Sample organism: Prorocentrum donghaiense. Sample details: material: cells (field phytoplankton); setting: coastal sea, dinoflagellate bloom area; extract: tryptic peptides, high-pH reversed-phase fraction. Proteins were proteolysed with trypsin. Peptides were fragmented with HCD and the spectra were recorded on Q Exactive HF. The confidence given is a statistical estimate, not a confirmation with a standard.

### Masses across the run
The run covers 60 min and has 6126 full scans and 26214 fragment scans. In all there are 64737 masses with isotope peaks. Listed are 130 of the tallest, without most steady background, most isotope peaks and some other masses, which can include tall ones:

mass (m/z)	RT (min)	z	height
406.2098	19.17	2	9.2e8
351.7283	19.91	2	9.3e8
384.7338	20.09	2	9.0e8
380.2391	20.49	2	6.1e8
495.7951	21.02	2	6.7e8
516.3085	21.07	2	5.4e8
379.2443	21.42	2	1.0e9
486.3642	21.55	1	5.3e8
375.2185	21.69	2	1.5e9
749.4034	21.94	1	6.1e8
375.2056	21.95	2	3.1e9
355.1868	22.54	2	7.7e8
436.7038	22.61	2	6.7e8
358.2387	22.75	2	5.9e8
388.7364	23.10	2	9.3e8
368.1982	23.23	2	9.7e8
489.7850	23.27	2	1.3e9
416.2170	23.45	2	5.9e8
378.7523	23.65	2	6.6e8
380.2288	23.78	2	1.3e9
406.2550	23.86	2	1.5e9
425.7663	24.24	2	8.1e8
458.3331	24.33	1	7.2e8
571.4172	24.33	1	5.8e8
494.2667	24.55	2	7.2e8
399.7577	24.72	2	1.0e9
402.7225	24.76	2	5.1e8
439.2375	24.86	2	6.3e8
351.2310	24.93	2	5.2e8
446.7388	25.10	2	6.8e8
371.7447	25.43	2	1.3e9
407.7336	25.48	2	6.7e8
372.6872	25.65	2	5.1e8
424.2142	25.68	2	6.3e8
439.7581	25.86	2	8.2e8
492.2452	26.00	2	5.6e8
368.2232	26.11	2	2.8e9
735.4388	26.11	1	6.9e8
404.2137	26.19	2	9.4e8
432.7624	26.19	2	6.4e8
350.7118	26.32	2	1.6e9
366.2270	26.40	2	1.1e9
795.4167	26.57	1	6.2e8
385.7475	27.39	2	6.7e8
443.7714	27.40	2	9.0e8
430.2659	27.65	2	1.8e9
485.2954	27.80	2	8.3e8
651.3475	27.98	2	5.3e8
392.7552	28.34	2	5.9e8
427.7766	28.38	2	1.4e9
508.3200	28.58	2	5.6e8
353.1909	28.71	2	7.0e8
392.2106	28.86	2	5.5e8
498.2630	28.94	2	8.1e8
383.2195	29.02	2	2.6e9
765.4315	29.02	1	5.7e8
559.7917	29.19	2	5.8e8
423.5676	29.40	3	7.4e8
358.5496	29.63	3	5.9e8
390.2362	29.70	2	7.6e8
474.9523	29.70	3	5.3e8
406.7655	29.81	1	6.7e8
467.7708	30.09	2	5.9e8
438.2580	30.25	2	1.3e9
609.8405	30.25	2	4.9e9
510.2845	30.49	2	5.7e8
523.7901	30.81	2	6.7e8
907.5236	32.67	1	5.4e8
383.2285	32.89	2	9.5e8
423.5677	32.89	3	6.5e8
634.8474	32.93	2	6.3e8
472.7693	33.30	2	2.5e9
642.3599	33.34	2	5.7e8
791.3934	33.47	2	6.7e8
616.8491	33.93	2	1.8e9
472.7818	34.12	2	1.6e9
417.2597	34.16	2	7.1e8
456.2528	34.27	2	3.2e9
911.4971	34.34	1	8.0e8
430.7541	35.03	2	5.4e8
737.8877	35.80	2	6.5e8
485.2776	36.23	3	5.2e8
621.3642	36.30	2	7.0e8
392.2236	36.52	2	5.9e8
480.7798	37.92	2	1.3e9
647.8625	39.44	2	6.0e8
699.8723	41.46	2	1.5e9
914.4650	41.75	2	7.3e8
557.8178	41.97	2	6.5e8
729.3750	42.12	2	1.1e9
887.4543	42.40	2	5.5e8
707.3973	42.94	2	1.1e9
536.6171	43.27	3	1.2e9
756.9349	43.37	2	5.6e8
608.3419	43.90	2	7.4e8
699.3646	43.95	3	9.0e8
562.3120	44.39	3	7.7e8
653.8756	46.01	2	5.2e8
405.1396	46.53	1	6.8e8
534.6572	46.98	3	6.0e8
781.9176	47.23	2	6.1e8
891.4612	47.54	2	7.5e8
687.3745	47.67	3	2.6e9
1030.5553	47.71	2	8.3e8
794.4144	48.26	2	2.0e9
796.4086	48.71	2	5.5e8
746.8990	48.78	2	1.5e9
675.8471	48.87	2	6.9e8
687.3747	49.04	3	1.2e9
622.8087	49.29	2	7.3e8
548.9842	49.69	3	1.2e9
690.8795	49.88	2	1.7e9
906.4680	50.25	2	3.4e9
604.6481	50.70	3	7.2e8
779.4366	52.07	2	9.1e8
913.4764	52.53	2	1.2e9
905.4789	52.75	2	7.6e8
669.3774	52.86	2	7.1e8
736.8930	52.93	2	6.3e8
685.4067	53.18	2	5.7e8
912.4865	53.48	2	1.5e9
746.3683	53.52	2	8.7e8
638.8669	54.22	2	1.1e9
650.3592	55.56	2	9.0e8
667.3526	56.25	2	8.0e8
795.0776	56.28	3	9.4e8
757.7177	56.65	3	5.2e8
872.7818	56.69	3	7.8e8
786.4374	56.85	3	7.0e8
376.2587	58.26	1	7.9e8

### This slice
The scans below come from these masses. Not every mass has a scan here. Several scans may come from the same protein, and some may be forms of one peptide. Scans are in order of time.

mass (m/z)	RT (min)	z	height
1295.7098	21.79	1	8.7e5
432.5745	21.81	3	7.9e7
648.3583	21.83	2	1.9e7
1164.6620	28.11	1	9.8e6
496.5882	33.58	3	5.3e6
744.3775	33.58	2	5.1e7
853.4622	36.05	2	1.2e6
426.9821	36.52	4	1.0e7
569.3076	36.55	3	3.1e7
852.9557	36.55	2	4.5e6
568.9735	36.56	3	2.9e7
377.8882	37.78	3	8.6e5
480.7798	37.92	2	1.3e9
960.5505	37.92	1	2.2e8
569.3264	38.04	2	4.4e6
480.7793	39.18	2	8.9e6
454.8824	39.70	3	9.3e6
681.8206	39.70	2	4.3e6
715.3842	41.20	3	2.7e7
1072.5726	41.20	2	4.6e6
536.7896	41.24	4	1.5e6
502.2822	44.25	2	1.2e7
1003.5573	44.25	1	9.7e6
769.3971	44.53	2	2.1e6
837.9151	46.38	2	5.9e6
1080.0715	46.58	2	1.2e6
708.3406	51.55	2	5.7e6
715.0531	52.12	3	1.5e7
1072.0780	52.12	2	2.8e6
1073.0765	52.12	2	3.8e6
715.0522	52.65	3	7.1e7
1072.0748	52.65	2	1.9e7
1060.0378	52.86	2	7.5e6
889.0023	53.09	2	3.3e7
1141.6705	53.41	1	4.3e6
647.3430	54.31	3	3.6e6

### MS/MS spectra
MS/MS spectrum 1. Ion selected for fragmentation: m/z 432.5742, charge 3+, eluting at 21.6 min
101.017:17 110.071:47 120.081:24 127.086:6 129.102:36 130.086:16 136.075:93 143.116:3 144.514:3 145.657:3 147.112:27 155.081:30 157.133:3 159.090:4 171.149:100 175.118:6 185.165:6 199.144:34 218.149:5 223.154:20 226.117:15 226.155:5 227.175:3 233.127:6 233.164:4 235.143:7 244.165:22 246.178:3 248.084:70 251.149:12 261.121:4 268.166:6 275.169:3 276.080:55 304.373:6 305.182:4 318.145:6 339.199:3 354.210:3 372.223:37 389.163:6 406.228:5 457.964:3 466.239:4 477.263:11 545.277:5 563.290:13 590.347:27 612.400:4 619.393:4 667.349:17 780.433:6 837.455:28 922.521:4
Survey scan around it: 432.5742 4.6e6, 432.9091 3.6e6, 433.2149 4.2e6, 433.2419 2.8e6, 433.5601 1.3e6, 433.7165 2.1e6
Matched peaks:
- 147.11: y(1)
- 275.17: y(2)
- 372.22: y(3)
- 667.35: y(6)
- 780.43: y(7)
- 837.46: y(8)
- 199.14: b(2)
- 129.10: y(1)-H2O
- 130.09: y(1)-NH3
- 354.21: y(3)-H2O
- 171.15: a(2)
- 127.09: internal-PG-CO
- 155.08: internal-PG
- 226.12: internal-PQ
- 233.13: internal-YP-CO
- 261.12: internal-YP
- 268.17: internal-PGL
- 318.15: internal-YPG
- 339.20: internal-PGLA
- 563.29: internal-PGLASH
- 110.07: Imm-H
- 136.08: Imm-Y
Top candidate: VVYPGLASHPQK
Estimated confidence: 0.99
Also possible: none close

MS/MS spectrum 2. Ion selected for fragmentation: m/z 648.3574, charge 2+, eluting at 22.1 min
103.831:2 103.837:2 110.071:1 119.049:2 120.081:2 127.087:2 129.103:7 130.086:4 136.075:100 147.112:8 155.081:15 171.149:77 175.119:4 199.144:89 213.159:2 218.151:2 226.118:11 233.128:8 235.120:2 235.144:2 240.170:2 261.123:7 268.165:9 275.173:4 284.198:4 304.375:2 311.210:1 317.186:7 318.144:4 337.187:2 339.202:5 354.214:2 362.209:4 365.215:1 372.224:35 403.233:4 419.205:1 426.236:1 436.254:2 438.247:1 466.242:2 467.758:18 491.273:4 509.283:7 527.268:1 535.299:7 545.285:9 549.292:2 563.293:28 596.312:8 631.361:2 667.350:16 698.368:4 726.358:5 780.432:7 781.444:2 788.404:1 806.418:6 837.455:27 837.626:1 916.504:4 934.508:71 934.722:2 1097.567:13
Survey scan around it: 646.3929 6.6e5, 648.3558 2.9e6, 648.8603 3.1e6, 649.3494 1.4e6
The same neutral mass as scan 1, in a different charge state. Shared peaks include that scan's b(2), y(1), y(2), y(3), y(6), y(7) and y(8).
Matched peaks:
- 147.11: y(1)
- 275.17: y(2)
- 372.22: y(3)
- 509.28: y(4)
- 596.31: y(5)
- 667.35: y(6)
- 780.43: y(7)
- 837.46: y(8)
- 934.51: y(9)
- 467.76: y(9)(2+)
- 1097.57: y(10)
- 549.29: y(10)(2+)
- 199.14: b(2)
- 362.21: b(3)
- 129.10: y(1)-H2O
- 130.09: y(1)-NH3
- 354.21: y(3)-H2O
- 491.27: y(4)-H2O
- 916.50: y(9)-H2O
- 171.15: a(2)
- 127.09: internal-PG-CO
- 155.08: internal-PG
- 226.12: internal-PQ
- 233.13: internal-YP-CO
- 235.12: internal-HP
- 261.12: internal-YP
- 268.17: internal-PGL
- 318.14: internal-YPG
- 339.20: internal-PGLA
- 426.24: internal-PGLAS
- 563.29: internal-PGLASH
- 110.07: Imm-H
- 136.08: Imm-Y
Top candidate: VVYPGLASHPQK
Estimated confidence: 0.99
Also possible: none close

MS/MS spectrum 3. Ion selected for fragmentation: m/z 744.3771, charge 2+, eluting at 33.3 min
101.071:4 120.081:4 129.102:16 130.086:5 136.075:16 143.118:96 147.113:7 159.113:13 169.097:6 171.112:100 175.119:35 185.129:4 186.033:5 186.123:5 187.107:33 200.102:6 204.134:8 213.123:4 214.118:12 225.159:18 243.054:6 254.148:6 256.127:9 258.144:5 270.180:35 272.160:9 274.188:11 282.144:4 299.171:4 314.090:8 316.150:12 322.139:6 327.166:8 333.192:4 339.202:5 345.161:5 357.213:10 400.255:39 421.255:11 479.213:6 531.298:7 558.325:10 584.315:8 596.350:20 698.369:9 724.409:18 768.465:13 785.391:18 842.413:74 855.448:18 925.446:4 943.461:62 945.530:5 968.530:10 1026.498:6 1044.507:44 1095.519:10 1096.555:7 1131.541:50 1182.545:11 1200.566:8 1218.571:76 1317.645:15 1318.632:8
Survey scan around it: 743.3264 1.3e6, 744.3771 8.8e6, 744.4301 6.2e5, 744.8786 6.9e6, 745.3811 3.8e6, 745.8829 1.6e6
Matched peaks:
- 175.12: y(1)
- 274.19: y(2)
- 421.26: y(3)
- 584.32: y(4)
- 785.39: y(6)
- 842.41: y(7)
- 943.46: y(8)
- 1044.51: y(9)
- 1131.54: y(10)
- 1218.57: y(11)
- 1317.65: y(12)
- 171.11: b(2)
- 270.18: b(3)
- 357.21: b(4)
- 925.45: y(8)-H2O
- 1026.50: y(9)-H2O
- 1200.57: y(11)-H2O
- 339.20: b(4)-H2O
- 143.12: a(2)
- 159.11: internal-VS-CO
- 169.10: internal-VS-H2O
- 187.11: internal-VS
- 120.08: Imm-F
- 136.08: Imm-Y
Top candidate: GIVSSTTGSNYFVR
Estimated confidence: 0.99
Also possible: none close

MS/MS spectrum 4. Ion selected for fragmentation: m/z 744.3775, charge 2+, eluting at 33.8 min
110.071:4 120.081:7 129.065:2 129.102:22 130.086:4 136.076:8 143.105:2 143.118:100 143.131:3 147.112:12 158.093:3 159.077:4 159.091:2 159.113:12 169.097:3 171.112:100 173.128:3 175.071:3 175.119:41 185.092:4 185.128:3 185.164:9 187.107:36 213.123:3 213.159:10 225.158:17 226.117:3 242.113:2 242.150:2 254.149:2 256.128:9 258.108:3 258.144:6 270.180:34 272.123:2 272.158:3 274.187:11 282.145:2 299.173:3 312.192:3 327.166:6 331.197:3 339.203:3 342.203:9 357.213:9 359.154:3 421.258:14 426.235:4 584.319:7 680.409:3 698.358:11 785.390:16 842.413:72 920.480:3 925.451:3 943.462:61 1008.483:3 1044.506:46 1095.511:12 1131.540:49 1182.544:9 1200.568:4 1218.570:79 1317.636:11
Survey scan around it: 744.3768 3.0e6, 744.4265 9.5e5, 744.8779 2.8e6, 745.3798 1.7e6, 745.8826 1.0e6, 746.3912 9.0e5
Same precursor as scan 3. Shared peaks include that scan's y(4), y(6), y(7), y(8), y(9), y(10), y(11) and y(12).
Matched peaks:
- 175.12: y(1)
- 274.19: y(2)
- 421.26: y(3)
- 584.32: y(4)
- 698.36: y(5)
- 785.39: y(6)
- 842.41: y(7)
- 943.46: y(8)
- 1044.51: y(9)
- 1131.54: y(10)
- 1218.57: y(11)
- 1317.64: y(12)
- 171.11: b(2)
- 270.18: b(3)
- 357.21: b(4)
- 158.09: y(1)-NH3
- 925.45: y(8)-H2O
- 1200.57: y(11)-H2O
- 339.20: b(4)-H2O
- 426.24: b(5)-H2O
- 143.12: a(2)
- 159.08: internal-TG
- 159.11: internal-VS-CO
- 169.10: internal-VS-H2O
- 175.07: internal-SS
- 185.16: internal-IV-CO
- 187.11: internal-VS
- 213.16: internal-IV
- 120.08: Imm-F
- 136.08: Imm-Y
Top candidate: GIVSSTTGSNYFVR
Estimated confidence: 0.99
Also possible: none close

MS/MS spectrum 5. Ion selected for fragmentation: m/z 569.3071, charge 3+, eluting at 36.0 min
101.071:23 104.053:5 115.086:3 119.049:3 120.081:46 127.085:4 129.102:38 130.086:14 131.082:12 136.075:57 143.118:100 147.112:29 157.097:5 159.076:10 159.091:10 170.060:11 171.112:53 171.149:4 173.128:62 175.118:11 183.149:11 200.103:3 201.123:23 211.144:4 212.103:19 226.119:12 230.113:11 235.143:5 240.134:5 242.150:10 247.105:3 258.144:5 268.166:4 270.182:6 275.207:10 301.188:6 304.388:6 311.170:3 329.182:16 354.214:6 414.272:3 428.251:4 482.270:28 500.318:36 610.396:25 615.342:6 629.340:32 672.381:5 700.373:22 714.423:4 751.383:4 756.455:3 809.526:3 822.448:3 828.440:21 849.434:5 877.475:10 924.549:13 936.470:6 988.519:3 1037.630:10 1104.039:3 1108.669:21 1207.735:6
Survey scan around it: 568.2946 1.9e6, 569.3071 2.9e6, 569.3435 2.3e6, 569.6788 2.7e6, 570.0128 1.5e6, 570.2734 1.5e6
Matched peaks:
- 147.11: y(1)
- 275.21: y(2)
- 500.32: y(4)
- 615.34: y(5)
- 877.48: y(7)
- 482.27: b(4)
- 629.34: b(5)
- 700.37: b(6)
- 828.44: b(7)
- 129.10: y(1)-H2O
- 130.09: y(1)-NH3
- 242.15: y(4)-NH3(2+)
- 127.09: b(2)-NH3(2+)
- 175.12: b(3)-H2O(2+)
- 672.38: a(6)
- 354.21: internal-PQK
- 101.07: Imm-Q
- 120.08: Imm-F
- 136.08: Imm-Y
Top candidate: RLPDFAQYVDPQKK selected as M+1
Estimated confidence: 0.98
Also possible: none close

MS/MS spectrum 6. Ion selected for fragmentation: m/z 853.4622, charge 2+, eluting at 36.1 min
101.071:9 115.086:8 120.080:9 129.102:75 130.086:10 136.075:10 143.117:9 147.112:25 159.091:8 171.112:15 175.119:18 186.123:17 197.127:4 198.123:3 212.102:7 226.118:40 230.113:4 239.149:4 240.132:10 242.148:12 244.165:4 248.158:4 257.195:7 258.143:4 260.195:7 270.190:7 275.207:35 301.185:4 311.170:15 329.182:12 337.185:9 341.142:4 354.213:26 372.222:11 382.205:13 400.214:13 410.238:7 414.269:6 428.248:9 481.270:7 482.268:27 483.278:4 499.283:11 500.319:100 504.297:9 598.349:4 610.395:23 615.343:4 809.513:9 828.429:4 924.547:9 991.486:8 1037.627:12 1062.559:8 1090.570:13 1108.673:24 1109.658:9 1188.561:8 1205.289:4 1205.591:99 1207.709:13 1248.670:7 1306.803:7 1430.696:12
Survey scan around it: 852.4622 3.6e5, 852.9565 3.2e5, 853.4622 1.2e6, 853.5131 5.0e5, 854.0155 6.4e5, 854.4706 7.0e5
Matched peaks:
- 147.11: y(1)
- 275.21: y(2)
- 500.32: y(4)
- 615.34: y(5)
- 270.19: b(2)
- 482.27: b(4)
- 828.43: b(7)
- 991.49: b(8)
- 1090.57: b(9)
- 1205.59: b(10)
- 1430.70: b(12)
- 129.10: y(1)-H2O
- 130.09: y(1)-NH3
- 257.20: y(2)-H2O
- 1188.56: b(10)-NH3
- 341.14: internal-DPQ
- 354.21: internal-PQK
- 101.07: Imm-Q
- 120.08: Imm-F
- 136.08: Imm-Y
Top candidate: RLPDFAQYVDPQKK selected as M+1
Estimated confidence: 0.99
Also possible: none close

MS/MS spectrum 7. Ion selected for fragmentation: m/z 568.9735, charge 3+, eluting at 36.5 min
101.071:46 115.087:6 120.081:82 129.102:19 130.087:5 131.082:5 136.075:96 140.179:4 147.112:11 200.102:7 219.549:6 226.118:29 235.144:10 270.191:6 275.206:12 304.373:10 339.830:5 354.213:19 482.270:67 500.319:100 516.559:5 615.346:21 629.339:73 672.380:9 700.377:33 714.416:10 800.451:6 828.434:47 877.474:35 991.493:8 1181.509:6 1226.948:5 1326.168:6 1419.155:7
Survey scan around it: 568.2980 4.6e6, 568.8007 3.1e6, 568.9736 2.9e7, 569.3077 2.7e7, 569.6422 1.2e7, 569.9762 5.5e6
Matched peaks:
- 147.11: y(1)
- 275.21: y(2)
- 500.32: y(4)
- 615.35: y(5)
- 714.42: y(6)
- 877.47: y(7)
- 270.19: b(2)
- 482.27: b(4)
- 629.34: b(5)
- 700.38: b(6)
- 828.43: b(7)
- 991.49: b(8)
- 129.10: y(1)-H2O
- 130.09: y(1)-NH3
- 672.38: a(6)
- 200.10: internal-AQ
- 226.12: internal-PQ
- 354.21: internal-PQK
- 101.07: Imm-Q
- 120.08: Imm-F
- 136.08: Imm-Y
Top candidate: RLPDFAQYVDPQKK
Estimated confidence: 0.99
Also possible: none close

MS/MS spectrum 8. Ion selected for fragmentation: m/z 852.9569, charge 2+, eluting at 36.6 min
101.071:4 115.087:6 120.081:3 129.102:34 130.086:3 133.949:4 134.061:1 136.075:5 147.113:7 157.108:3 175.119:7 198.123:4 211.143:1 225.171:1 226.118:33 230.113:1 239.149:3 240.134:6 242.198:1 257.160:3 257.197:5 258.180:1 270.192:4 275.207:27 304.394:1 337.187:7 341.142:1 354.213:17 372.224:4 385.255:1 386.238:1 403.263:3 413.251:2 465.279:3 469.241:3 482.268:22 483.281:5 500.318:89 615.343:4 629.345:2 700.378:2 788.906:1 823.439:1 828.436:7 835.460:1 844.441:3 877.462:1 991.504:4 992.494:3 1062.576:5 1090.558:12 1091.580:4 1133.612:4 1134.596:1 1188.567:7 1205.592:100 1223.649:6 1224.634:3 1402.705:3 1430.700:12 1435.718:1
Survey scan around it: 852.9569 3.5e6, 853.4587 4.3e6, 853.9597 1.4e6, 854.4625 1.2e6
The same neutral mass as scan 7, at another charge and at about the same time. Shared peaks include scan 7's b(6), b(7), b(8), y(1), y(2), y(4), y(5) and y(7).
Matched peaks:
- 147.11: y(1)
- 275.21: y(2)
- 403.26: y(3)
- 500.32: y(4)
- 615.34: y(5)
- 877.46: y(7)
- 1223.65: y(10)
- 1435.72: y(12)
- 270.19: b(2)
- 482.27: b(4)
- 629.35: b(5)
- 700.38: b(6)
- 828.44: b(7)
- 991.50: b(8)
- 1090.56: b(9)
- 1205.59: b(10)
- 1430.70: b(12)
- 129.10: y(1)-H2O
- 130.09: y(1)-NH3
- 257.20: y(2)-H2O
- 258.18: y(2)-NH3
- 385.26: y(3)-H2O
- 386.24: y(3)-NH3
- 1188.57: b(10)-NH3
- 242.20: a(2)
- 1062.58: a(9)
- 1402.71: a(12)
- 844.44: p-NH3(2+)
- 198.12: internal-PQ-CO
- 211.14: internal-LP
- 226.12: internal-PQ
- 257.16: internal-QK
- 341.14: internal-DPQ
- 354.21: internal-PQK
- 469.24: internal-DPQK
- 101.07: Imm-Q
- 120.08: Imm-F
- 136.08: Imm-Y
Top candidate: RLPDFAQYVDPQKK
Estimated confidence: 0.99
Also possible: none close

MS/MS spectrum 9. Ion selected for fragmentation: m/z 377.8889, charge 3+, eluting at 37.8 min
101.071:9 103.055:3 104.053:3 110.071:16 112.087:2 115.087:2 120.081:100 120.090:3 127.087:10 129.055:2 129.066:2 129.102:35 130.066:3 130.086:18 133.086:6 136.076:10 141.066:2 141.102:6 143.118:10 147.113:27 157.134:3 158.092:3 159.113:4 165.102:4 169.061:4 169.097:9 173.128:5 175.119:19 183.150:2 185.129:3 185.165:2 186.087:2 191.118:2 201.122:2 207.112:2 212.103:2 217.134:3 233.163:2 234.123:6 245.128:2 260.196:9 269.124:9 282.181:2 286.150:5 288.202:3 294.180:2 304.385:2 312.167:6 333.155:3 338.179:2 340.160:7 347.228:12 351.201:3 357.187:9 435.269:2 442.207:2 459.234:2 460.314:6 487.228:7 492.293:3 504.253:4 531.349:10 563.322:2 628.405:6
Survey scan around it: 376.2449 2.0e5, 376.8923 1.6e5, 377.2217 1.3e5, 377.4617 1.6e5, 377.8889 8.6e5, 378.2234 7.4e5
Matched peaks:
- 147.11: y(1)
- 260.20: y(2)
- 347.23: y(3)
- 460.31: y(4)
- 531.35: y(5)
- 628.41: y(6)
- 286.15: b(3)
- 357.19: b(4)
- 504.25: b(5)
- 129.10: y(1)-H2O
- 130.09: y(1)-NH3
- 212.10: b(2)-NH3
- 269.12: b(3)-NH3
- 340.16: b(4)-NH3
- 487.23: b(5)-NH3
- 101.07: internal-GA-CO
- 129.07: internal-GA
- 141.10: internal-PA-CO
- 157.13: internal-AI-CO
- 169.10: internal-PA
- 173.13: internal-IS-CO
- 185.13: internal-AI
- 186.09: internal-GGA
- 201.12: internal-IS
- 217.13: internal-FP-CO
- 245.13: internal-FP
- 282.18: internal-PAI
- 333.16: internal-GGAF
- 120.08: Imm-F
Top candidate: [Carbamyl]-KGGAFPAISLK
Estimated confidence: 0.75
Also possible: K[Carbamyl]GGAFPAISLK [0.10]; something unlisted [0.15]

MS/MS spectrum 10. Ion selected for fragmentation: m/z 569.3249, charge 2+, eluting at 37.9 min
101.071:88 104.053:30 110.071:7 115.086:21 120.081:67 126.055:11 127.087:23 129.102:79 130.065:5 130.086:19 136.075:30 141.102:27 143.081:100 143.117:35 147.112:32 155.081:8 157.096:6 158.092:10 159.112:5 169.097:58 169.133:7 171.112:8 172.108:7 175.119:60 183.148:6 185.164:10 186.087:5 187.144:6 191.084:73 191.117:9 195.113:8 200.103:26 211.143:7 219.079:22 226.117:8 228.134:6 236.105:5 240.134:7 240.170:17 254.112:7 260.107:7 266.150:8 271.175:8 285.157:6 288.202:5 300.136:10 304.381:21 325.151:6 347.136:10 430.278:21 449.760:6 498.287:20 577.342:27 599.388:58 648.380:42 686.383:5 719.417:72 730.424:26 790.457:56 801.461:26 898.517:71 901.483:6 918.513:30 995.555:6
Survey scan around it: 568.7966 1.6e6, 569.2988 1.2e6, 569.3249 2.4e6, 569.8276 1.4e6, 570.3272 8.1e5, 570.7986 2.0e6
Matched peaks:
- 175.12: y(1)
- 288.20: y(2)
- 599.39: y(5)
- 730.42: y(6)
- 801.46: y(7)
- 898.52: y(8)
- 449.76: y(8)(2+)
- 498.29: y(9)(2+)
- 143.08: b(2)
- 240.13: b(3)
- 158.09: y(1)-NH3
- 271.18: y(2)-NH3
- 115.09: a(2)
- 266.15: internal-APP
- 300.14: internal-PAM
- 104.05: Imm-M
Top candidate: AAPPAMPTLLR
Estimated confidence: 0.95
Also possible: none close

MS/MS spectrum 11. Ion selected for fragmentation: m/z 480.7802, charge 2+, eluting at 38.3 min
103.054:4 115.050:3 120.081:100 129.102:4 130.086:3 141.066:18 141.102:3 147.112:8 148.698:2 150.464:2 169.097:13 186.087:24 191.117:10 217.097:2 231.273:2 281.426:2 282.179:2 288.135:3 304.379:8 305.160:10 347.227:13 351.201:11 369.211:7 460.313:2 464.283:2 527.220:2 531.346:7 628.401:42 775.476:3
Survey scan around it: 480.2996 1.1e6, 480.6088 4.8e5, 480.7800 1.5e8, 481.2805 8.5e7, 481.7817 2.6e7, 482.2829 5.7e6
Matched peaks:
- 147.11: y(1)
- 347.23: y(3)
- 460.31: y(4)
- 531.35: y(5)
- 628.40: y(6)
- 775.48: y(7)
- 115.05: b(2)
- 186.09: b(3)
- 129.10: y(1)-H2O
- 130.09: y(1)-NH3
- 141.10: internal-PA-CO
- 169.10: internal-PA
- 282.18: internal-PAI
- 369.21: internal-PAIS
- 120.08: Imm-F
Top candidate: GGAFPAISLK
Estimated confidence: 0.99
Also possible: none close

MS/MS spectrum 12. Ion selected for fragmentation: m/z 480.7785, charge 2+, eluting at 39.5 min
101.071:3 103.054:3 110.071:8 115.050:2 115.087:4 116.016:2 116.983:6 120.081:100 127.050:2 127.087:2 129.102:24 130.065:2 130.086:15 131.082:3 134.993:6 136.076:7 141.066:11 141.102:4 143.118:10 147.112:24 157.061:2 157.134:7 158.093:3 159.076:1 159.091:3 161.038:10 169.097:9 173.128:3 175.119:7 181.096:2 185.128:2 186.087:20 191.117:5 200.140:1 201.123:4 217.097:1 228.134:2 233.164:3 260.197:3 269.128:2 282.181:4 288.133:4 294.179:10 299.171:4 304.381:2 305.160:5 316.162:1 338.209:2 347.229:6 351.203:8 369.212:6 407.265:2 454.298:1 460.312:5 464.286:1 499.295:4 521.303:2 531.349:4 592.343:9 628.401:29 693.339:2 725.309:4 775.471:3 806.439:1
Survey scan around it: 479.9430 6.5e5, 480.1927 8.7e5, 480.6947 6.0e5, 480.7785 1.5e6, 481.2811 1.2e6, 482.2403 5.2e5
Same precursor as scan 11. Shared peaks include that scan's b(2), b(3), y(1), y(3), y(4), y(5), y(6) and y(7).
Matched peaks:
- 147.11: y(1)
- 260.20: y(2)
- 347.23: y(3)
- 460.31: y(4)
- 531.35: y(5)
- 628.40: y(6)
- 775.47: y(7)
- 115.05: b(2)
- 186.09: b(3)
- 129.10: y(1)-H2O
- 130.09: y(1)-NH3
- 158.09: a(3)
- 141.10: internal-PA-CO
- 157.13: internal-AI-CO
- 169.10: internal-PA
- 173.13: internal-IS-CO
- 185.13: internal-AI
- 201.12: internal-IS
- 282.18: internal-PAI
- 369.21: internal-PAIS
- 120.08: Imm-F
Top candidate: GGAFPAISLK
Estimated confidence: 0.99
Also possible: none close

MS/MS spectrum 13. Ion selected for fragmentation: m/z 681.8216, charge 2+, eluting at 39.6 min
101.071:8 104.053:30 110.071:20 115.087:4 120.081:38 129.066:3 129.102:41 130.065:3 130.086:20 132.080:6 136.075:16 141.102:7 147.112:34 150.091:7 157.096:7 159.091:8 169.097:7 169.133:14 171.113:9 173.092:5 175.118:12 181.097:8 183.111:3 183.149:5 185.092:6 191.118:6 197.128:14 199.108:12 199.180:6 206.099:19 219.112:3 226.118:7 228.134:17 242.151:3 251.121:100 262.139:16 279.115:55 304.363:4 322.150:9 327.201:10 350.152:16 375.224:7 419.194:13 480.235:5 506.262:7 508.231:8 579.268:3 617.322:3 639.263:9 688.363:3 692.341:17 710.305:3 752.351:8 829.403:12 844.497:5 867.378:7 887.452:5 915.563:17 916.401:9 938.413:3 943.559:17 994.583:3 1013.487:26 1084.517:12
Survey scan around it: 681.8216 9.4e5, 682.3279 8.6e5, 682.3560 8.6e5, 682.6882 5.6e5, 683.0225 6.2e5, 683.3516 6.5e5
Matched peaks:
- 147.11: y(1)
- 262.14: y(2)
- 375.22: y(3)
- 506.26: y(4)
- 692.34: y(5)
- 829.40: y(6)
- 1013.49: y(8)
- 1084.52: y(9)
- 279.12: b(2)
- 350.15: b(3)
- 129.10: y(1)-H2O
- 130.09: y(1)-NH3
- 251.12: a(2)
- 141.10: internal-AP-CO
- 157.10: internal-PS-CO
- 169.10: internal-AP
- 185.09: internal-PS
- 191.12: internal-FA-CO
- 219.11: internal-FA
- 322.15: internal-PSH
- 508.23: internal-PSHW
- 752.35: internal-PSHWML
- 104.05: Imm-M
- 110.07: Imm-H
- 120.08: Imm-F
- 159.09: Imm-W
Top candidate: MFAPSHWMLDK
Estimated confidence: 0.99
Also possible: none close

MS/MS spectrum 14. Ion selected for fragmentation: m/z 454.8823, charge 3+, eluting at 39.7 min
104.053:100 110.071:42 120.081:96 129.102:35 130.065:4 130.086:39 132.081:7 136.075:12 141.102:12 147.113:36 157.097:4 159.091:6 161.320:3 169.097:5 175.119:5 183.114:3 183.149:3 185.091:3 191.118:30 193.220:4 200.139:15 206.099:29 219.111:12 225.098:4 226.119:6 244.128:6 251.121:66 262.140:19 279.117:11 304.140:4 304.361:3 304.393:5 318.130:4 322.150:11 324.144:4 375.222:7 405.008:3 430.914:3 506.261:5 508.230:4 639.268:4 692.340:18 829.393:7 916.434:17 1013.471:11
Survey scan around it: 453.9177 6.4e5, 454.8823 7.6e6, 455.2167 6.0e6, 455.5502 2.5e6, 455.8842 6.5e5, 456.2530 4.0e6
Same neutral mass as scan 13, at another charge and at about the same time. Shared peaks include that scan's b(2), y(1), y(2), y(3), y(4), y(5), y(6) and y(8).
Matched peaks:
- 147.11: y(1)
- 262.14: y(2)
- 375.22: y(3)
- 506.26: y(4)
- 692.34: y(5)
- 829.39: y(6)
- 916.43: y(7)
- 1013.47: y(8)
- 279.12: b(2)
- 129.10: y(1)-H2O
- 130.09: y(1)-NH3
- 244.13: y(2)-H2O
- 251.12: a(2)
- 141.10: internal-AP-CO
- 157.10: internal-PS-CO
- 169.10: internal-AP
- 185.09: internal-PS
- 191.12: internal-FA-CO
- 219.11: internal-FA
- 225.10: internal-SH
- 304.14: internal-PSH-H2O
- 322.15: internal-PSH
- 324.14: internal-HW
- 508.23: internal-PSHW
- 639.27: internal-PSHWM
- 104.05: Imm-M
- 110.07: Imm-H
- 120.08: Imm-F
- 159.09: Imm-W
Top candidate: MFAPSHWMLDK
Estimated confidence: 0.99
Also possible: none close

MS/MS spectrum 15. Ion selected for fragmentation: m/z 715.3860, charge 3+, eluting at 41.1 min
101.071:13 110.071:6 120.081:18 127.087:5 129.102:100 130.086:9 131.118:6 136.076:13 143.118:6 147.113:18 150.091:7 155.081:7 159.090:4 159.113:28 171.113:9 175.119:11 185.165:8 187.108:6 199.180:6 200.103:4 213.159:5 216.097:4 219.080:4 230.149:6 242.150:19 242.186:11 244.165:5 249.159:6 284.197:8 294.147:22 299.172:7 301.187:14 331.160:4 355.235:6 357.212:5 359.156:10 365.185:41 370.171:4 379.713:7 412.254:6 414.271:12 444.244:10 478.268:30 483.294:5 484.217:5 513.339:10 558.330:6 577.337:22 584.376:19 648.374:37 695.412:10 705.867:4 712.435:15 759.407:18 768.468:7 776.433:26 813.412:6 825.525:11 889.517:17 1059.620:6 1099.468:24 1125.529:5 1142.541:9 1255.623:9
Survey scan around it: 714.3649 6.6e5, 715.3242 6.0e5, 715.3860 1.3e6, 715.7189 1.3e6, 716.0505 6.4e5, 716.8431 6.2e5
Matched peaks:
- 147.11: y(1)
- 242.19: b(2)
- 357.21: b(3)
- 444.24: b(4)
- 813.41: b(8)
- 1142.54: b(12)
- 1255.62: b(13)
- 129.10: y(1)-H2O
- 130.09: y(1)-NH3
- 558.33: y(5)-NH3
- 101.07: Imm-Q
Top candidate: LKDSPGSQNGTGLLQ[Deamidated]AIIAMK selected as M+1
Estimated confidence: 0.55
Also possible: LKDSPGSQN[Deamidated]GTGLLQAIIAMK selected as M+1 [0.15]; something unlisted [0.30]

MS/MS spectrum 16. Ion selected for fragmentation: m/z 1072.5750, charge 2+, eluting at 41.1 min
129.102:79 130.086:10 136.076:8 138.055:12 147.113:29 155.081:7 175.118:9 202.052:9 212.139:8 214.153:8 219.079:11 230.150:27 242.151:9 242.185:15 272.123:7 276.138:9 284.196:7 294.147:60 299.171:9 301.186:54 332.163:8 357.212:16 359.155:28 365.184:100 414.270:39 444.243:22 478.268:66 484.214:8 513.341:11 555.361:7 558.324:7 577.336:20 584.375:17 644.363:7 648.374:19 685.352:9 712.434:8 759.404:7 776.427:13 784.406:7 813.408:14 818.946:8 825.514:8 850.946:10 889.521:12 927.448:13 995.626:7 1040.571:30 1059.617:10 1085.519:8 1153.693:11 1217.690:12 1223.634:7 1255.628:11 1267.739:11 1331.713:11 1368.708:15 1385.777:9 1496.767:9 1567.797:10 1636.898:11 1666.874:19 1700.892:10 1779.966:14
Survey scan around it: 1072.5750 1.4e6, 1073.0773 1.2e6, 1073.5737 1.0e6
Matched peaks:
- 147.11: y(1)
- 242.19: b(2)
- 357.21: b(3)
- 444.24: b(4)
- 685.35: b(7)
- 813.41: b(8)
- 927.45: b(9)
- 1085.52: b(11)
- 1255.63: b(13)
- 1368.71: b(14)
- 1496.77: b(15)
- 1567.80: b(16)
- 784.41: b(16)(2+)
- 129.10: y(1)-H2O
- 130.09: y(1)-NH3
- 332.16: y(3)-NH3
Top candidate: LKDSPGSQNGTGLLQAIIAMK selected as M+2
Estimated confidence: 0.90
Also possible: none close

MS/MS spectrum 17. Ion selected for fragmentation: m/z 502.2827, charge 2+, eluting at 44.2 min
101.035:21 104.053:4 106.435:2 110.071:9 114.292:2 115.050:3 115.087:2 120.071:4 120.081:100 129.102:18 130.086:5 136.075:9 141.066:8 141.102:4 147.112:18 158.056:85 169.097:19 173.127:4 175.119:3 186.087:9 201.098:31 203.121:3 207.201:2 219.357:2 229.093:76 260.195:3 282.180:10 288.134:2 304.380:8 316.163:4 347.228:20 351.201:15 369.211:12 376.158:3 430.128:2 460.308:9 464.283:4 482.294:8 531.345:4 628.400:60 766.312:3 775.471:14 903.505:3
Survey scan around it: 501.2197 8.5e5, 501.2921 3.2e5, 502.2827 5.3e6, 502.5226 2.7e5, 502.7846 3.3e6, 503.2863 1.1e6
Compared with scan 11, this peptide measures about 43.00 Da heavier. Shared peaks include scan 11's y(1), y(3), y(4), y(5), y(6) and y(7). Shifted by that mass: scan 11's b(2) to 158.06, b(3) to 229.09.
Matched peaks:
- 147.11: y(1)
- 260.20: y(2)
- 347.23: y(3)
- 460.31: y(4)
- 531.35: y(5)
- 628.40: y(6)
- 775.47: y(7)
- 101.04: b(1)
- 158.06: b(2)
- 229.09: b(3)
- 376.16: b(4)
- 129.10: y(1)-H2O
- 130.09: y(1)-NH3
- 201.10: a(3)
- 141.10: internal-PA-CO
- 169.10: internal-PA
- 282.18: internal-PAI
- 316.16: internal-AFP
- 369.21: internal-PAIS
- 482.29: internal-PAISL
- 120.08: Imm-F
Top candidate: [Carbamyl]-GGAFPAISLK
Estimated confidence: 0.85
Also possible: something unlisted [0.15]

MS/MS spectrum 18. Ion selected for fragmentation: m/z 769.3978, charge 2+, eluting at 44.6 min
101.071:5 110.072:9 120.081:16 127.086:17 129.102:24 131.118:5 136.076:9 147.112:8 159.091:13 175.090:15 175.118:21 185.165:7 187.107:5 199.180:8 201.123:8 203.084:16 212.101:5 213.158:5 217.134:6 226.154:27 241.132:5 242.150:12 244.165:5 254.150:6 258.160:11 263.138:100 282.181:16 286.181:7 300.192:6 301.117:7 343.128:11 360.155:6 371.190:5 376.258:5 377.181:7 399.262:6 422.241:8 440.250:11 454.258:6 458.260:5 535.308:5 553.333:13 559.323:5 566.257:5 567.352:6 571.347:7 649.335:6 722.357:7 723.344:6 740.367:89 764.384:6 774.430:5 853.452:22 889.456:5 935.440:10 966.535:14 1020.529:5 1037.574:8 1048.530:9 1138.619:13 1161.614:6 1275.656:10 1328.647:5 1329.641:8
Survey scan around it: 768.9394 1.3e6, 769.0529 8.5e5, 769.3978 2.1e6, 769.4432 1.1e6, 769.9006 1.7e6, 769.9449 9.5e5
Matched peaks:
- 263.14: y(2)
- 377.18: y(3)
- 764.38: b(6)
- 935.44: b(8)
- 1048.53: b(9)
- 1161.61: b(10)
- 1275.66: b(11)
- 360.16: y(3)-NH3
- 258.16: a(2)
- 1020.53: a(9)
- 101.07: Imm-Q
- 110.07: Imm-H
- 120.08: Imm-F
- 159.09: Imm-W
Top candidate: WVQNVHGNIINPF
Estimated confidence: 0.65
Also possible: something unlisted [0.35]

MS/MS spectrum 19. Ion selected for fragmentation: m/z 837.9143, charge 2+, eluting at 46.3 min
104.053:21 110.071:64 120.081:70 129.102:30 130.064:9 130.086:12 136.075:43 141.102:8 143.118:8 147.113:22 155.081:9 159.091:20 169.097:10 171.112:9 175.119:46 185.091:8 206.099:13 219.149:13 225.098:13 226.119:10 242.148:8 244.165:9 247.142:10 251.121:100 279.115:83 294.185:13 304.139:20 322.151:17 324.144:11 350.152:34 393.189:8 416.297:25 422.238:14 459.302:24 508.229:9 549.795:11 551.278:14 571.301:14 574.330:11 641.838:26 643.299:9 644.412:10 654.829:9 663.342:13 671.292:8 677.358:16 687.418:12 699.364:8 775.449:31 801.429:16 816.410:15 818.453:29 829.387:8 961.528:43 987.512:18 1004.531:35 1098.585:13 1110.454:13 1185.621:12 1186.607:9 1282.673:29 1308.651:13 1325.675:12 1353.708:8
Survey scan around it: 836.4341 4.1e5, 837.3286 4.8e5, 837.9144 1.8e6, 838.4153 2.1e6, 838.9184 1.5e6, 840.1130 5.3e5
Against scan 13, the neutral mass is about 312.19 Da heavier. Shared peaks include that scan's b(2) and b(3). Moved by the same mass: scan 13's y(1) to 459.30 (y(3) here), y(2) to 574.33 (y(4) here), y(3) to 687.42 (y(5) here), y(4) to 818.45 (y(6) here), y(5) to 1004.53 (y(7) here).
Matched peaks:
- 175.12: y(1)
- 459.30: y(3)
- 574.33: y(4)
- 687.42: y(5)
- 818.45: y(6)
- 1004.53: y(7)
- 571.30: y(8)(2+)
- 1325.68: y(10)
- 663.34: y(10)(2+)
- 279.12: b(2)
- 350.15: b(3)
- 671.29: b(6)
- 801.43: y(6)-NH3
- 987.51: y(7)-NH3
- 1308.65: y(10)-NH3
- 654.83: y(10)-NH3(2+)
- 251.12: a(2)
- 643.30: a(6)
- 141.10: internal-AP-CO
- 169.10: internal-AP
- 185.09: internal-PS
- 225.10: internal-SH
- 304.14: internal-PSH-H2O
- 322.15: internal-PSH
- 324.14: internal-HW
- 393.19: internal-APSH
- 508.23: internal-PSHW
- 104.05: Imm-M
- 110.07: Imm-H
- 120.08: Imm-F
- 159.09: Imm-W
Top candidate: MFAPSHWMLDK[Carbamyl]LR
Estimated confidence: 0.70
Also possible: something unlisted [0.30]

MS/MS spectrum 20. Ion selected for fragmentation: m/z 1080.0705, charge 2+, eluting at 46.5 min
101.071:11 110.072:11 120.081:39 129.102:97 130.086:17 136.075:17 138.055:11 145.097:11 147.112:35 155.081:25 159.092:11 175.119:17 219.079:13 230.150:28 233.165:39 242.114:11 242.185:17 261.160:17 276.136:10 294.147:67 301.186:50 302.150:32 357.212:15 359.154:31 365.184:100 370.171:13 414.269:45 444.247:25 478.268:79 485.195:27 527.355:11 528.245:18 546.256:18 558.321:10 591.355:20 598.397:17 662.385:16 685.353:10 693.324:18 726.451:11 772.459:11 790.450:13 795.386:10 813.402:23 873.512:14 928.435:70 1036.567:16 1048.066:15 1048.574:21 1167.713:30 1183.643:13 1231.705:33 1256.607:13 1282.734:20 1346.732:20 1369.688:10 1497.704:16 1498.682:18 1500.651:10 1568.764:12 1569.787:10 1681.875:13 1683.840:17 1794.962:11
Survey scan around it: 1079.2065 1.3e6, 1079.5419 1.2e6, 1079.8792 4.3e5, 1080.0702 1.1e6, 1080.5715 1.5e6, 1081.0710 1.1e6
Matched peaks:
- 147.11: y(1)
- 294.15: y(2)
- 365.18: y(3)
- 478.27: y(4)
- 591.36: y(5)
- 662.39: y(6)
- 790.45: y(7)
- 1231.71: y(12)
- 1346.73: y(13)
- 242.19: b(2)
- 357.21: b(3)
- 444.25: b(4)
- 685.35: b(7)
- 813.40: b(8)
- 928.44: b(9)
- 1256.61: b(13)
- 1369.69: b(14)
- 1681.88: b(17)
- 1794.96: b(18)
- 129.10: y(1)-H2O
- 130.09: y(1)-NH3
- 230.15: y(2)-CH4SO
- 276.14: y(2)-H2O
- 301.19: y(3)-CH4SO
- 414.27: y(4)-CH4SO
- 527.36: y(5)-CH4SO
- 726.45: y(7)-CH4SO
- 1167.71: y(12)-CH4SO
- 1282.73: y(13)-CH4SO
- 1048.07: p-CH4SO(2+)
- 155.08: internal-PG
- 219.08: internal-AM[Oxidation]
- 242.11: internal-SPG
- 370.17: internal-PGSQ
- 485.20: internal-PGSQN[Deamidated]
- 101.07: Imm-Q
- 1048.57: p-CH4SO(2+)+i
Top candidate: LKDSPGSQN[Deamidated]GTGLLQAIIAM[Oxidation]K
Estimated confidence: 0.99
Also possible: none close

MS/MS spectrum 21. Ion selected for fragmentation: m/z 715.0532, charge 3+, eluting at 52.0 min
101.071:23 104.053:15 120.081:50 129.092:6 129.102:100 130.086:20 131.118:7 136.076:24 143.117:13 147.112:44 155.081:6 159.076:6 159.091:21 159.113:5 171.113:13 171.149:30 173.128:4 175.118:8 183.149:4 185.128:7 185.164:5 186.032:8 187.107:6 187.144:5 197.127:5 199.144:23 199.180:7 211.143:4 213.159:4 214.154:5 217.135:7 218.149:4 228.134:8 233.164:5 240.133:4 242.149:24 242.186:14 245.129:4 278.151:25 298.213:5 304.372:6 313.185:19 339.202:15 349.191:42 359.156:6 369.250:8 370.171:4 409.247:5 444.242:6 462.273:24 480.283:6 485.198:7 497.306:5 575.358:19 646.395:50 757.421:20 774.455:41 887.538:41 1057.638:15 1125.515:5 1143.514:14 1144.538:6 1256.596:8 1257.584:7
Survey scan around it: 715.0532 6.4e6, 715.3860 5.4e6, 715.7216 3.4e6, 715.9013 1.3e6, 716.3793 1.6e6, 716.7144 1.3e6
Relative to scan 20, this peptide measures about 15.99 Da lighter. The peaks in common include that scan's b(2), b(4), b(13) and y(1). Shifted by that mass: that scan's y(2) to 278.15, y(3) to 349.19, y(4) to 462.27, y(5) to 575.36, y(6) to 646.40.
Matched peaks:
- 147.11: y(1)
- 278.15: y(2)
- 349.19: y(3)
- 462.27: y(4)
- 575.36: y(5)
- 646.40: y(6)
- 774.46: y(7)
- 887.54: y(8)
- 1057.64: y(10)
- 242.19: b(2)
- 444.24: b(4)
- 1143.51: b(12)
- 1256.60: b(13)
- 129.10: y(1)-H2O
- 130.09: y(1)-NH3
- 757.42: y(7)-NH3
- 339.20: b(3)-H2O
- 1125.52: b(12)-H2O
- 143.12: internal-GL-CO
- 155.08: internal-PG
- 159.08: internal-GT
- 171.11: internal-GL
- 185.13: internal-AI
- 214.15: internal-LQ-CO
- 242.15: internal-LQ
- 298.21: internal-AII
- 313.19: internal-LQA
- 369.25: internal-AIIA
- 370.17: internal-PGSQ
- 485.20: internal-PGSQN[Deamidated]
- 101.07: Imm-Q
- 104.05: Imm-M
Top candidate: LKDSPGSQN[Deamidated]GTGLLQAIIAMK
Estimated confidence: 0.85
Also possible: something unlisted [0.15]

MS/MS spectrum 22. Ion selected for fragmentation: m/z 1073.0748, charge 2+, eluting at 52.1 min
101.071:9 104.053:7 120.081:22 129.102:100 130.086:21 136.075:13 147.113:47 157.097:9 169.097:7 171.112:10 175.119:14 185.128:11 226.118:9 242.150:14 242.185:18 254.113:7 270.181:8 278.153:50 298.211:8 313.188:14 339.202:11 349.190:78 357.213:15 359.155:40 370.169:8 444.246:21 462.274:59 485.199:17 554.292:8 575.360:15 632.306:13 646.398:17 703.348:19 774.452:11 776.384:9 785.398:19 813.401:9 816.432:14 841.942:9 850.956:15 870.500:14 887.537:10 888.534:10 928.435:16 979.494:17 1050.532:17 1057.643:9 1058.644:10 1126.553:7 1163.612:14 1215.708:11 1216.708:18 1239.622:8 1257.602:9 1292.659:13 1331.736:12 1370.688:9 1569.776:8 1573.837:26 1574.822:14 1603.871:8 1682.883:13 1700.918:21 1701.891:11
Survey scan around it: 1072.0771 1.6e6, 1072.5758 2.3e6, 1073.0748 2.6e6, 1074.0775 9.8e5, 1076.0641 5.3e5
Matched peaks:
- 147.11: y(1)
- 278.15: y(2)
- 349.19: y(3)
- 462.27: y(4)
- 575.36: y(5)
- 646.40: y(6)
- 774.45: y(7)
- 887.54: y(8)
- 1057.64: y(10)
- 1215.71: y(12)
- 242.19: b(2)
- 357.21: b(3)
- 444.25: b(4)
- 813.40: b(8)
- 928.44: b(9)
- 129.10: y(1)-H2O
- 130.09: y(1)-NH3
- 1682.88: y(17)-NH3
- 841.94: y(17)-NH3(2+)
- 339.20: b(3)-H2O
- 776.38: b(16)-NH3(2+)
- 171.11: internal-GL
- 185.13: internal-AI
- 242.15: internal-LQ
- 298.21: internal-AII
- 313.19: internal-LQA
- 370.17: internal-PGSQ
- 485.20: internal-PGSQN[Deamidated]
- 101.07: Imm-Q
- 104.05: Imm-M
- 888.53: y(8)+i
- 1058.64: y(10)+i
- 1216.71: y(12)+i
Top candidate: LKDSPGSQN[Deamidated]GTGLLQAIIAMK selected as M+2
Estimated confidence: 0.90
Also possible: none close

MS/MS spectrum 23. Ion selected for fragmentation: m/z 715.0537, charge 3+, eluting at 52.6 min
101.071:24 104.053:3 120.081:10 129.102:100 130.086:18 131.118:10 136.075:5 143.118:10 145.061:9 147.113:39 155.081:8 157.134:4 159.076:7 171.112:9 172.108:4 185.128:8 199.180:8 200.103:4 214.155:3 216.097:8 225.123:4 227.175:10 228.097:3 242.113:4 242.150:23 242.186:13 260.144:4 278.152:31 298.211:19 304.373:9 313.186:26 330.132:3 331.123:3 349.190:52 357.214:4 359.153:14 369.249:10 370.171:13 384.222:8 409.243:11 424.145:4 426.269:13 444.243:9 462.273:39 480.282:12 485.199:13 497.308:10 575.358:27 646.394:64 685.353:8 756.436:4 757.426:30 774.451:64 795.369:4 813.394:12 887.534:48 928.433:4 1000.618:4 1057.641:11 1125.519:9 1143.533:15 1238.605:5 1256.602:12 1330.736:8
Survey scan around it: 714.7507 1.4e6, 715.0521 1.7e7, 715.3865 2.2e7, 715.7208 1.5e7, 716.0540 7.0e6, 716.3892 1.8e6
The same precursor as scan 21. Shared peaks include that scan's y(2), y(3), y(4), y(5), y(6), y(7), y(8) and y(10).
Matched peaks:
- 147.11: y(1)
- 278.15: y(2)
- 349.19: y(3)
- 462.27: y(4)
- 575.36: y(5)
- 646.39: y(6)
- 774.45: y(7)
- 887.53: y(8)
- 1000.62: y(9)
- 1057.64: y(10)
- 1330.74: y(13)
- 242.19: b(2)
- 357.21: b(3)
- 444.24: b(4)
- 685.35: b(7)
- 928.43: b(9)
- 1143.53: b(12)
- 1256.60: b(13)
- 129.10: y(1)-H2O
- 130.09: y(1)-NH3
- 260.14: y(2)-H2O
- 757.43: y(7)-NH3
- 1125.52: b(12)-H2O
- 1238.61: b(13)-H2O
- 143.12: internal-GL-CO
- 145.06: internal-GS
- 155.08: internal-PG
- 157.13: internal-AI-CO
- 159.08: internal-GT
- 171.11: internal-GL
- 172.11: internal-QA-CO
- 185.13: internal-AI
- 199.18: internal-LL-CO
- 200.10: internal-QA
- 214.16: internal-LQ-CO
- 216.10: internal-SQ
- 227.18: internal-LL
- 242.11: internal-SPG
- 242.15: internal-LQ
- 298.21: internal-AII
- 313.19: internal-LQA
- 331.12: internal-SQN[Deamidated]
- 369.25: internal-AIIA
- 370.17: internal-PGSQ
- 426.27: internal-LLQA
- 485.20: internal-PGSQN[Deamidated]
- 101.07: Imm-Q
- 104.05: Imm-M
Top candidate: LKDSPGSQN[Deamidated]GTGLLQAIIAMK
Estimated confidence: 0.99
Also possible: none close

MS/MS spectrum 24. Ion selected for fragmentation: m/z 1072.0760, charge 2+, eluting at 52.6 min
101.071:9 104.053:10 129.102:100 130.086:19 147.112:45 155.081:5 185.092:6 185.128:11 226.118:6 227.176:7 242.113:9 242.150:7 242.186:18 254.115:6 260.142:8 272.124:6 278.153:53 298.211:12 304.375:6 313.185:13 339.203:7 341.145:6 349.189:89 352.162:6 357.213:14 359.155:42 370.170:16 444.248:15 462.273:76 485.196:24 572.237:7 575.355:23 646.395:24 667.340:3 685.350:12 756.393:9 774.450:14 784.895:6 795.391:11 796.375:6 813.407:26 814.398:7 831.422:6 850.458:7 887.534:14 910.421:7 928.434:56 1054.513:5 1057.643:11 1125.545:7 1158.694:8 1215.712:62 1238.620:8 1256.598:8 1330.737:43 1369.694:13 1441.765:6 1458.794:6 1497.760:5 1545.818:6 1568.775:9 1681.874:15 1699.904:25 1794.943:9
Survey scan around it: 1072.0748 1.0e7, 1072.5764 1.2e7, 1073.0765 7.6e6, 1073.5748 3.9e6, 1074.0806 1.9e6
The same neutral mass as scan 21, at another charge. Recurring here: scan 21's y(2), y(3), y(4), y(5), y(6), y(7), y(8) and y(10).
Matched peaks:
- 147.11: y(1)
- 278.15: y(2)
- 349.19: y(3)
- 462.27: y(4)
- 575.36: y(5)
- 646.40: y(6)
- 774.45: y(7)
- 887.53: y(8)
- 1057.64: y(10)
- 1158.69: y(11)
- 1215.71: y(12)
- 1330.74: y(13)
- 1458.79: y(14)
- 1545.82: y(15)
- 1699.90: y(17)
- 850.46: y(17)(2+)
- 242.19: b(2)
- 357.21: b(3)
- 444.25: b(4)
- 685.35: b(7)
- 813.41: b(8)
- 928.43: b(9)
- 1256.60: b(13)
- 1369.69: b(14)
- 1497.76: b(15)
- 1568.78: b(16)
- 784.90: b(16)(2+)
- 1681.87: b(17)
- 1794.94: b(18)
- 129.10: y(1)-H2O
- 130.09: y(1)-NH3
- 260.14: y(2)-H2O
- 1441.77: y(14)-NH3
- 339.20: b(3)-H2O
- 667.34: b(7)-H2O
- 795.39: b(8)-H2O
- 796.38: b(8)-NH3
- 910.42: b(9)-H2O
- 155.08: internal-PG
- 185.09: internal-SP
- 185.13: internal-AI
- 227.18: internal-LL
- 242.11: internal-SPG
- 242.15: internal-LQ
- 298.21: internal-AII
- 313.19: internal-LQA
- 370.17: internal-PGSQ
- 485.20: internal-PGSQN[Deamidated]
- 101.07: Imm-Q
- 104.05: Imm-M
Top candidate: LKDSPGSQN[Deamidated]GTGLLQAIIAMK
Estimated confidence: 0.99
Also possible: none close

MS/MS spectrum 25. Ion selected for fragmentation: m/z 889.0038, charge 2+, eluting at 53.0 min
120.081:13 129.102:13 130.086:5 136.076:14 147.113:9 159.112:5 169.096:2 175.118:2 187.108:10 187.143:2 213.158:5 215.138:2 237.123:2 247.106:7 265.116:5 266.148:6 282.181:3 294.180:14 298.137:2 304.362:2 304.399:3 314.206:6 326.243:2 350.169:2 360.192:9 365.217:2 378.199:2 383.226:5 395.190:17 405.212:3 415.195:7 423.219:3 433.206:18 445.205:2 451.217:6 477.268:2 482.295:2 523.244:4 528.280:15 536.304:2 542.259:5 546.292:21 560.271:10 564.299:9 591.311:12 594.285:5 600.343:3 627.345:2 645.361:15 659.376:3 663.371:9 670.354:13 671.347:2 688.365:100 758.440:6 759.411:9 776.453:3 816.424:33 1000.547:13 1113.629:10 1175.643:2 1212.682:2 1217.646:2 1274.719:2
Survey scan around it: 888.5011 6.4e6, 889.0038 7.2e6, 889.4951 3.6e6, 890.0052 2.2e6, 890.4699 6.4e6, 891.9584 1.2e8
Matched peaks:
- 147.11: y(1)
- 294.18: y(2)
- 423.22: y(3)
- 591.31: y(5)
- 688.37: y(6)
- 759.41: y(7)
- 816.42: y(8)
- 1000.55: y(10)
- 1113.63: y(11)
- 1212.68: y(12)
- 187.11: b(2)
- 350.17: b(3)
- 451.22: b(4)
- 564.30: b(5)
- 663.37: b(6)
- 776.45: b(7)
- 129.10: y(1)-H2O
- 130.09: y(1)-NH3
- 405.21: y(3)-H2O
- 670.35: y(6)-H2O
- 671.35: y(6)-NH3
- 169.10: b(2)-H2O
- 433.21: b(4)-H2O
- 546.29: b(5)-H2O
- 645.36: b(6)-H2O
- 758.44: b(7)-H2O
- 159.11: a(2)
- 536.30: a(5)
- 187.14: internal-TL-CO
- 213.16: internal-LV
- 215.14: internal-TL
- 237.12: internal-YT-CO
- 247.11: internal-YT-H2O
- 265.12: internal-YT
- 266.15: internal-APP
- 298.14: internal-PAE
- 314.21: internal-TLV
- 326.24: internal-LVI
- 360.19: internal-YTL-H2O
- 378.20: internal-YTL
- 395.19: internal-PPAE
- 445.21: internal-PAEF
- 477.27: internal-VYTL
- 542.26: internal-PPAEF
- 120.08: Imm-F
- 136.08: Imm-Y
Top candidate: SVYTLVILAGAPPAEFK selected as M+1
Estimated confidence: 0.99
Also possible: none close

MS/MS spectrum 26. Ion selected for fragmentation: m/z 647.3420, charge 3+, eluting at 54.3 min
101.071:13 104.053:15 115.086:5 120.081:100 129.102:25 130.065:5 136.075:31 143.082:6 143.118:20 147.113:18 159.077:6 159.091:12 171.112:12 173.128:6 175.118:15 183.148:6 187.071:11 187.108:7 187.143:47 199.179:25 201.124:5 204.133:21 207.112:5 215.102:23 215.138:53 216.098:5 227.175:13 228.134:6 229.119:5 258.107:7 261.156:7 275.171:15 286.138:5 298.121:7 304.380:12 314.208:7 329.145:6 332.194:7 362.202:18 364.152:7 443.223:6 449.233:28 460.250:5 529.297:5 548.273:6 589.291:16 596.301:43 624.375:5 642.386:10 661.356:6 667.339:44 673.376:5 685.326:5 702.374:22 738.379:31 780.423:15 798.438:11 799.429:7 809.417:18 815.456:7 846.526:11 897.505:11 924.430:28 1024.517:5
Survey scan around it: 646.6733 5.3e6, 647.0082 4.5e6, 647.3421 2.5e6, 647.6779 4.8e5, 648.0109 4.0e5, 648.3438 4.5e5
Matched peaks:
- 147.11: y(1)
- 204.13: y(2)
- 261.16: y(3)
- 332.19: y(4)
- 460.25: y(5)
- 589.29: y(6)
- 702.37: y(7)
- 815.46: y(8)
- 227.18: b(2)
- 661.36: b(6)
- 129.10: y(1)-H2O
- 187.11: y(2)-NH3
- 443.22: y(5)-NH3
- 798.44: y(8)-NH3
- 199.18: a(2)
- 329.15: internal-EQA
- 364.15: internal-YEA
- 101.07: Imm-Q
- 104.05: Imm-M
- 120.08: Imm-F
- 136.08: Imm-Y
Top candidate: LLYEAAPMSFLLEQAGGK selected as M+2
Estimated confidence: 0.99
Also possible: none close

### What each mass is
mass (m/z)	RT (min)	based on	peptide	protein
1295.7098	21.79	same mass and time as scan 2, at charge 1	VVYPGLASHPQK	Cystathionine gamma-lyase (A0ABN9YAU9)
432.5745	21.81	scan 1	VVYPGLASHPQK	Cystathionine gamma-lyase (A0ABN9YAU9)
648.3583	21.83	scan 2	VVYPGLASHPQK	Cystathionine gamma-lyase (A0ABN9YAU9)
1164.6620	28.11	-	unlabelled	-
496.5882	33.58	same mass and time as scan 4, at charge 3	GIVSSTTGSNYFVR	AAA+ ATPase domain-containing protein (A0ABN9SV23)
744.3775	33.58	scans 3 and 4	GIVSSTTGSNYFVR	AAA+ ATPase domain-containing protein (A0ABN9SV23)
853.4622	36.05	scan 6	RLPDFAQYVDPQKK selected as M+1	a variant or close relative of Phosphoribulokinase (A0ABN9VHB7)
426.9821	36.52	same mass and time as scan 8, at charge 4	RLPDFAQYVDPQKK	a variant or close relative of Phosphoribulokinase (A0ABN9VHB7)
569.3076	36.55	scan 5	RLPDFAQYVDPQKK selected as M+1	a variant or close relative of Phosphoribulokinase (A0ABN9VHB7)
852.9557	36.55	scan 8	RLPDFAQYVDPQKK	a variant or close relative of Phosphoribulokinase (A0ABN9VHB7)
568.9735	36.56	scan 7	RLPDFAQYVDPQKK	a variant or close relative of Phosphoribulokinase (A0ABN9VHB7)
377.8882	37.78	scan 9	[Carbamyl]-KGGAFPAISLK (site uncertain)	Phosphoribulokinase (A0ABN9VHB7)
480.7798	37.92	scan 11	GGAFPAISLK	Phosphoribulokinase (A0ABN9VHB7)
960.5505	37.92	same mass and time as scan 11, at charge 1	GGAFPAISLK	Phosphoribulokinase (A0ABN9VHB7)
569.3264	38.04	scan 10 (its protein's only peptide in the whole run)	AAPPAMPTLLR	ATPase AAA-type core domain-containing protein (A0ABN9RMB0) (rests on one peptide)
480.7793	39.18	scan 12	GGAFPAISLK	Phosphoribulokinase (A0ABN9VHB7)
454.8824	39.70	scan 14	MFAPSHWMLDK	40S ribosomal protein S4 (A0ABN9RRE6)
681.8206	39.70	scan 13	MFAPSHWMLDK	40S ribosomal protein S4 (A0ABN9RRE6)
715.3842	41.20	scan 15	LKDSPGSQNGTGLLQ[Deamidated]AIIAMK selected as M+1 (uncertain)	Phosphoribulokinase (A0ABN9VHB7), if the peptide is right
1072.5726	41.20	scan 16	LKDSPGSQNGTGLLQAIIAMK selected as M+2	Phosphoribulokinase (A0ABN9VHB7)
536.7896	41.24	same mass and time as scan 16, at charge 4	LKDSPGSQNGTGLLQAIIAMK selected as M+2	Phosphoribulokinase (A0ABN9VHB7)
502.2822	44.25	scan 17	[Carbamyl]-GGAFPAISLK	Phosphoribulokinase (A0ABN9VHB7)
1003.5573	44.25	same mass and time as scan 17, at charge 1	[Carbamyl]-GGAFPAISLK	Phosphoribulokinase (A0ABN9VHB7)
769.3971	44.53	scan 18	WVQNVHGNIINPF (uncertain)	Cystathionine gamma-lyase (A0ABN9YAU9), if the peptide is right
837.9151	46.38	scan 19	MFAPSHWMLDK[Carbamyl]LR (uncertain)	40S ribosomal protein S4 (A0ABN9RRE6), if the peptide is right
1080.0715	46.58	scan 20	LKDSPGSQN[Deamidated]GTGLLQAIIAM[Oxidation]K	Phosphoribulokinase (A0ABN9VHB7)
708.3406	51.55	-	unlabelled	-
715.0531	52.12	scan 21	LKDSPGSQN[Deamidated]GTGLLQAIIAMK	Phosphoribulokinase (A0ABN9VHB7)
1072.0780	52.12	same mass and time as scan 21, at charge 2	LKDSPGSQN[Deamidated]GTGLLQAIIAMK	Phosphoribulokinase (A0ABN9VHB7)
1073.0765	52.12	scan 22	LKDSPGSQN[Deamidated]GTGLLQAIIAMK selected as M+2	Phosphoribulokinase (A0ABN9VHB7)
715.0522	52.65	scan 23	LKDSPGSQN[Deamidated]GTGLLQAIIAMK	Phosphoribulokinase (A0ABN9VHB7)
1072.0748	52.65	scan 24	LKDSPGSQN[Deamidated]GTGLLQAIIAMK	Phosphoribulokinase (A0ABN9VHB7)
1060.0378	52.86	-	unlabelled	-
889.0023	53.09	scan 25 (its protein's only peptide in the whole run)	SVYTLVILAGAPPAEFK selected as M+1	Uncharacterized protein (A0ABN9TNU9) (rests on one peptide)
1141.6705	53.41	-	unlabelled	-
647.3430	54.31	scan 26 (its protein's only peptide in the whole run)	LLYEAAPMSFLLEQAGGK selected as M+2	D-fructose-1,6-bisphosphate 1-phosphohydrolase (A0ABN9QVU0) (rests on one peptide)

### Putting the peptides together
- Scans 5, 6, 7, 8, 9, 11, 12, 16, 17, 20, 21, 22, 23 and 24: 4 peptides of Phosphoribulokinase (PCOR1329_LOCUS57374, A0ABN9VHB7, Prorocentrum cordatum) or of its close relatives. Scan 15 may belong here too.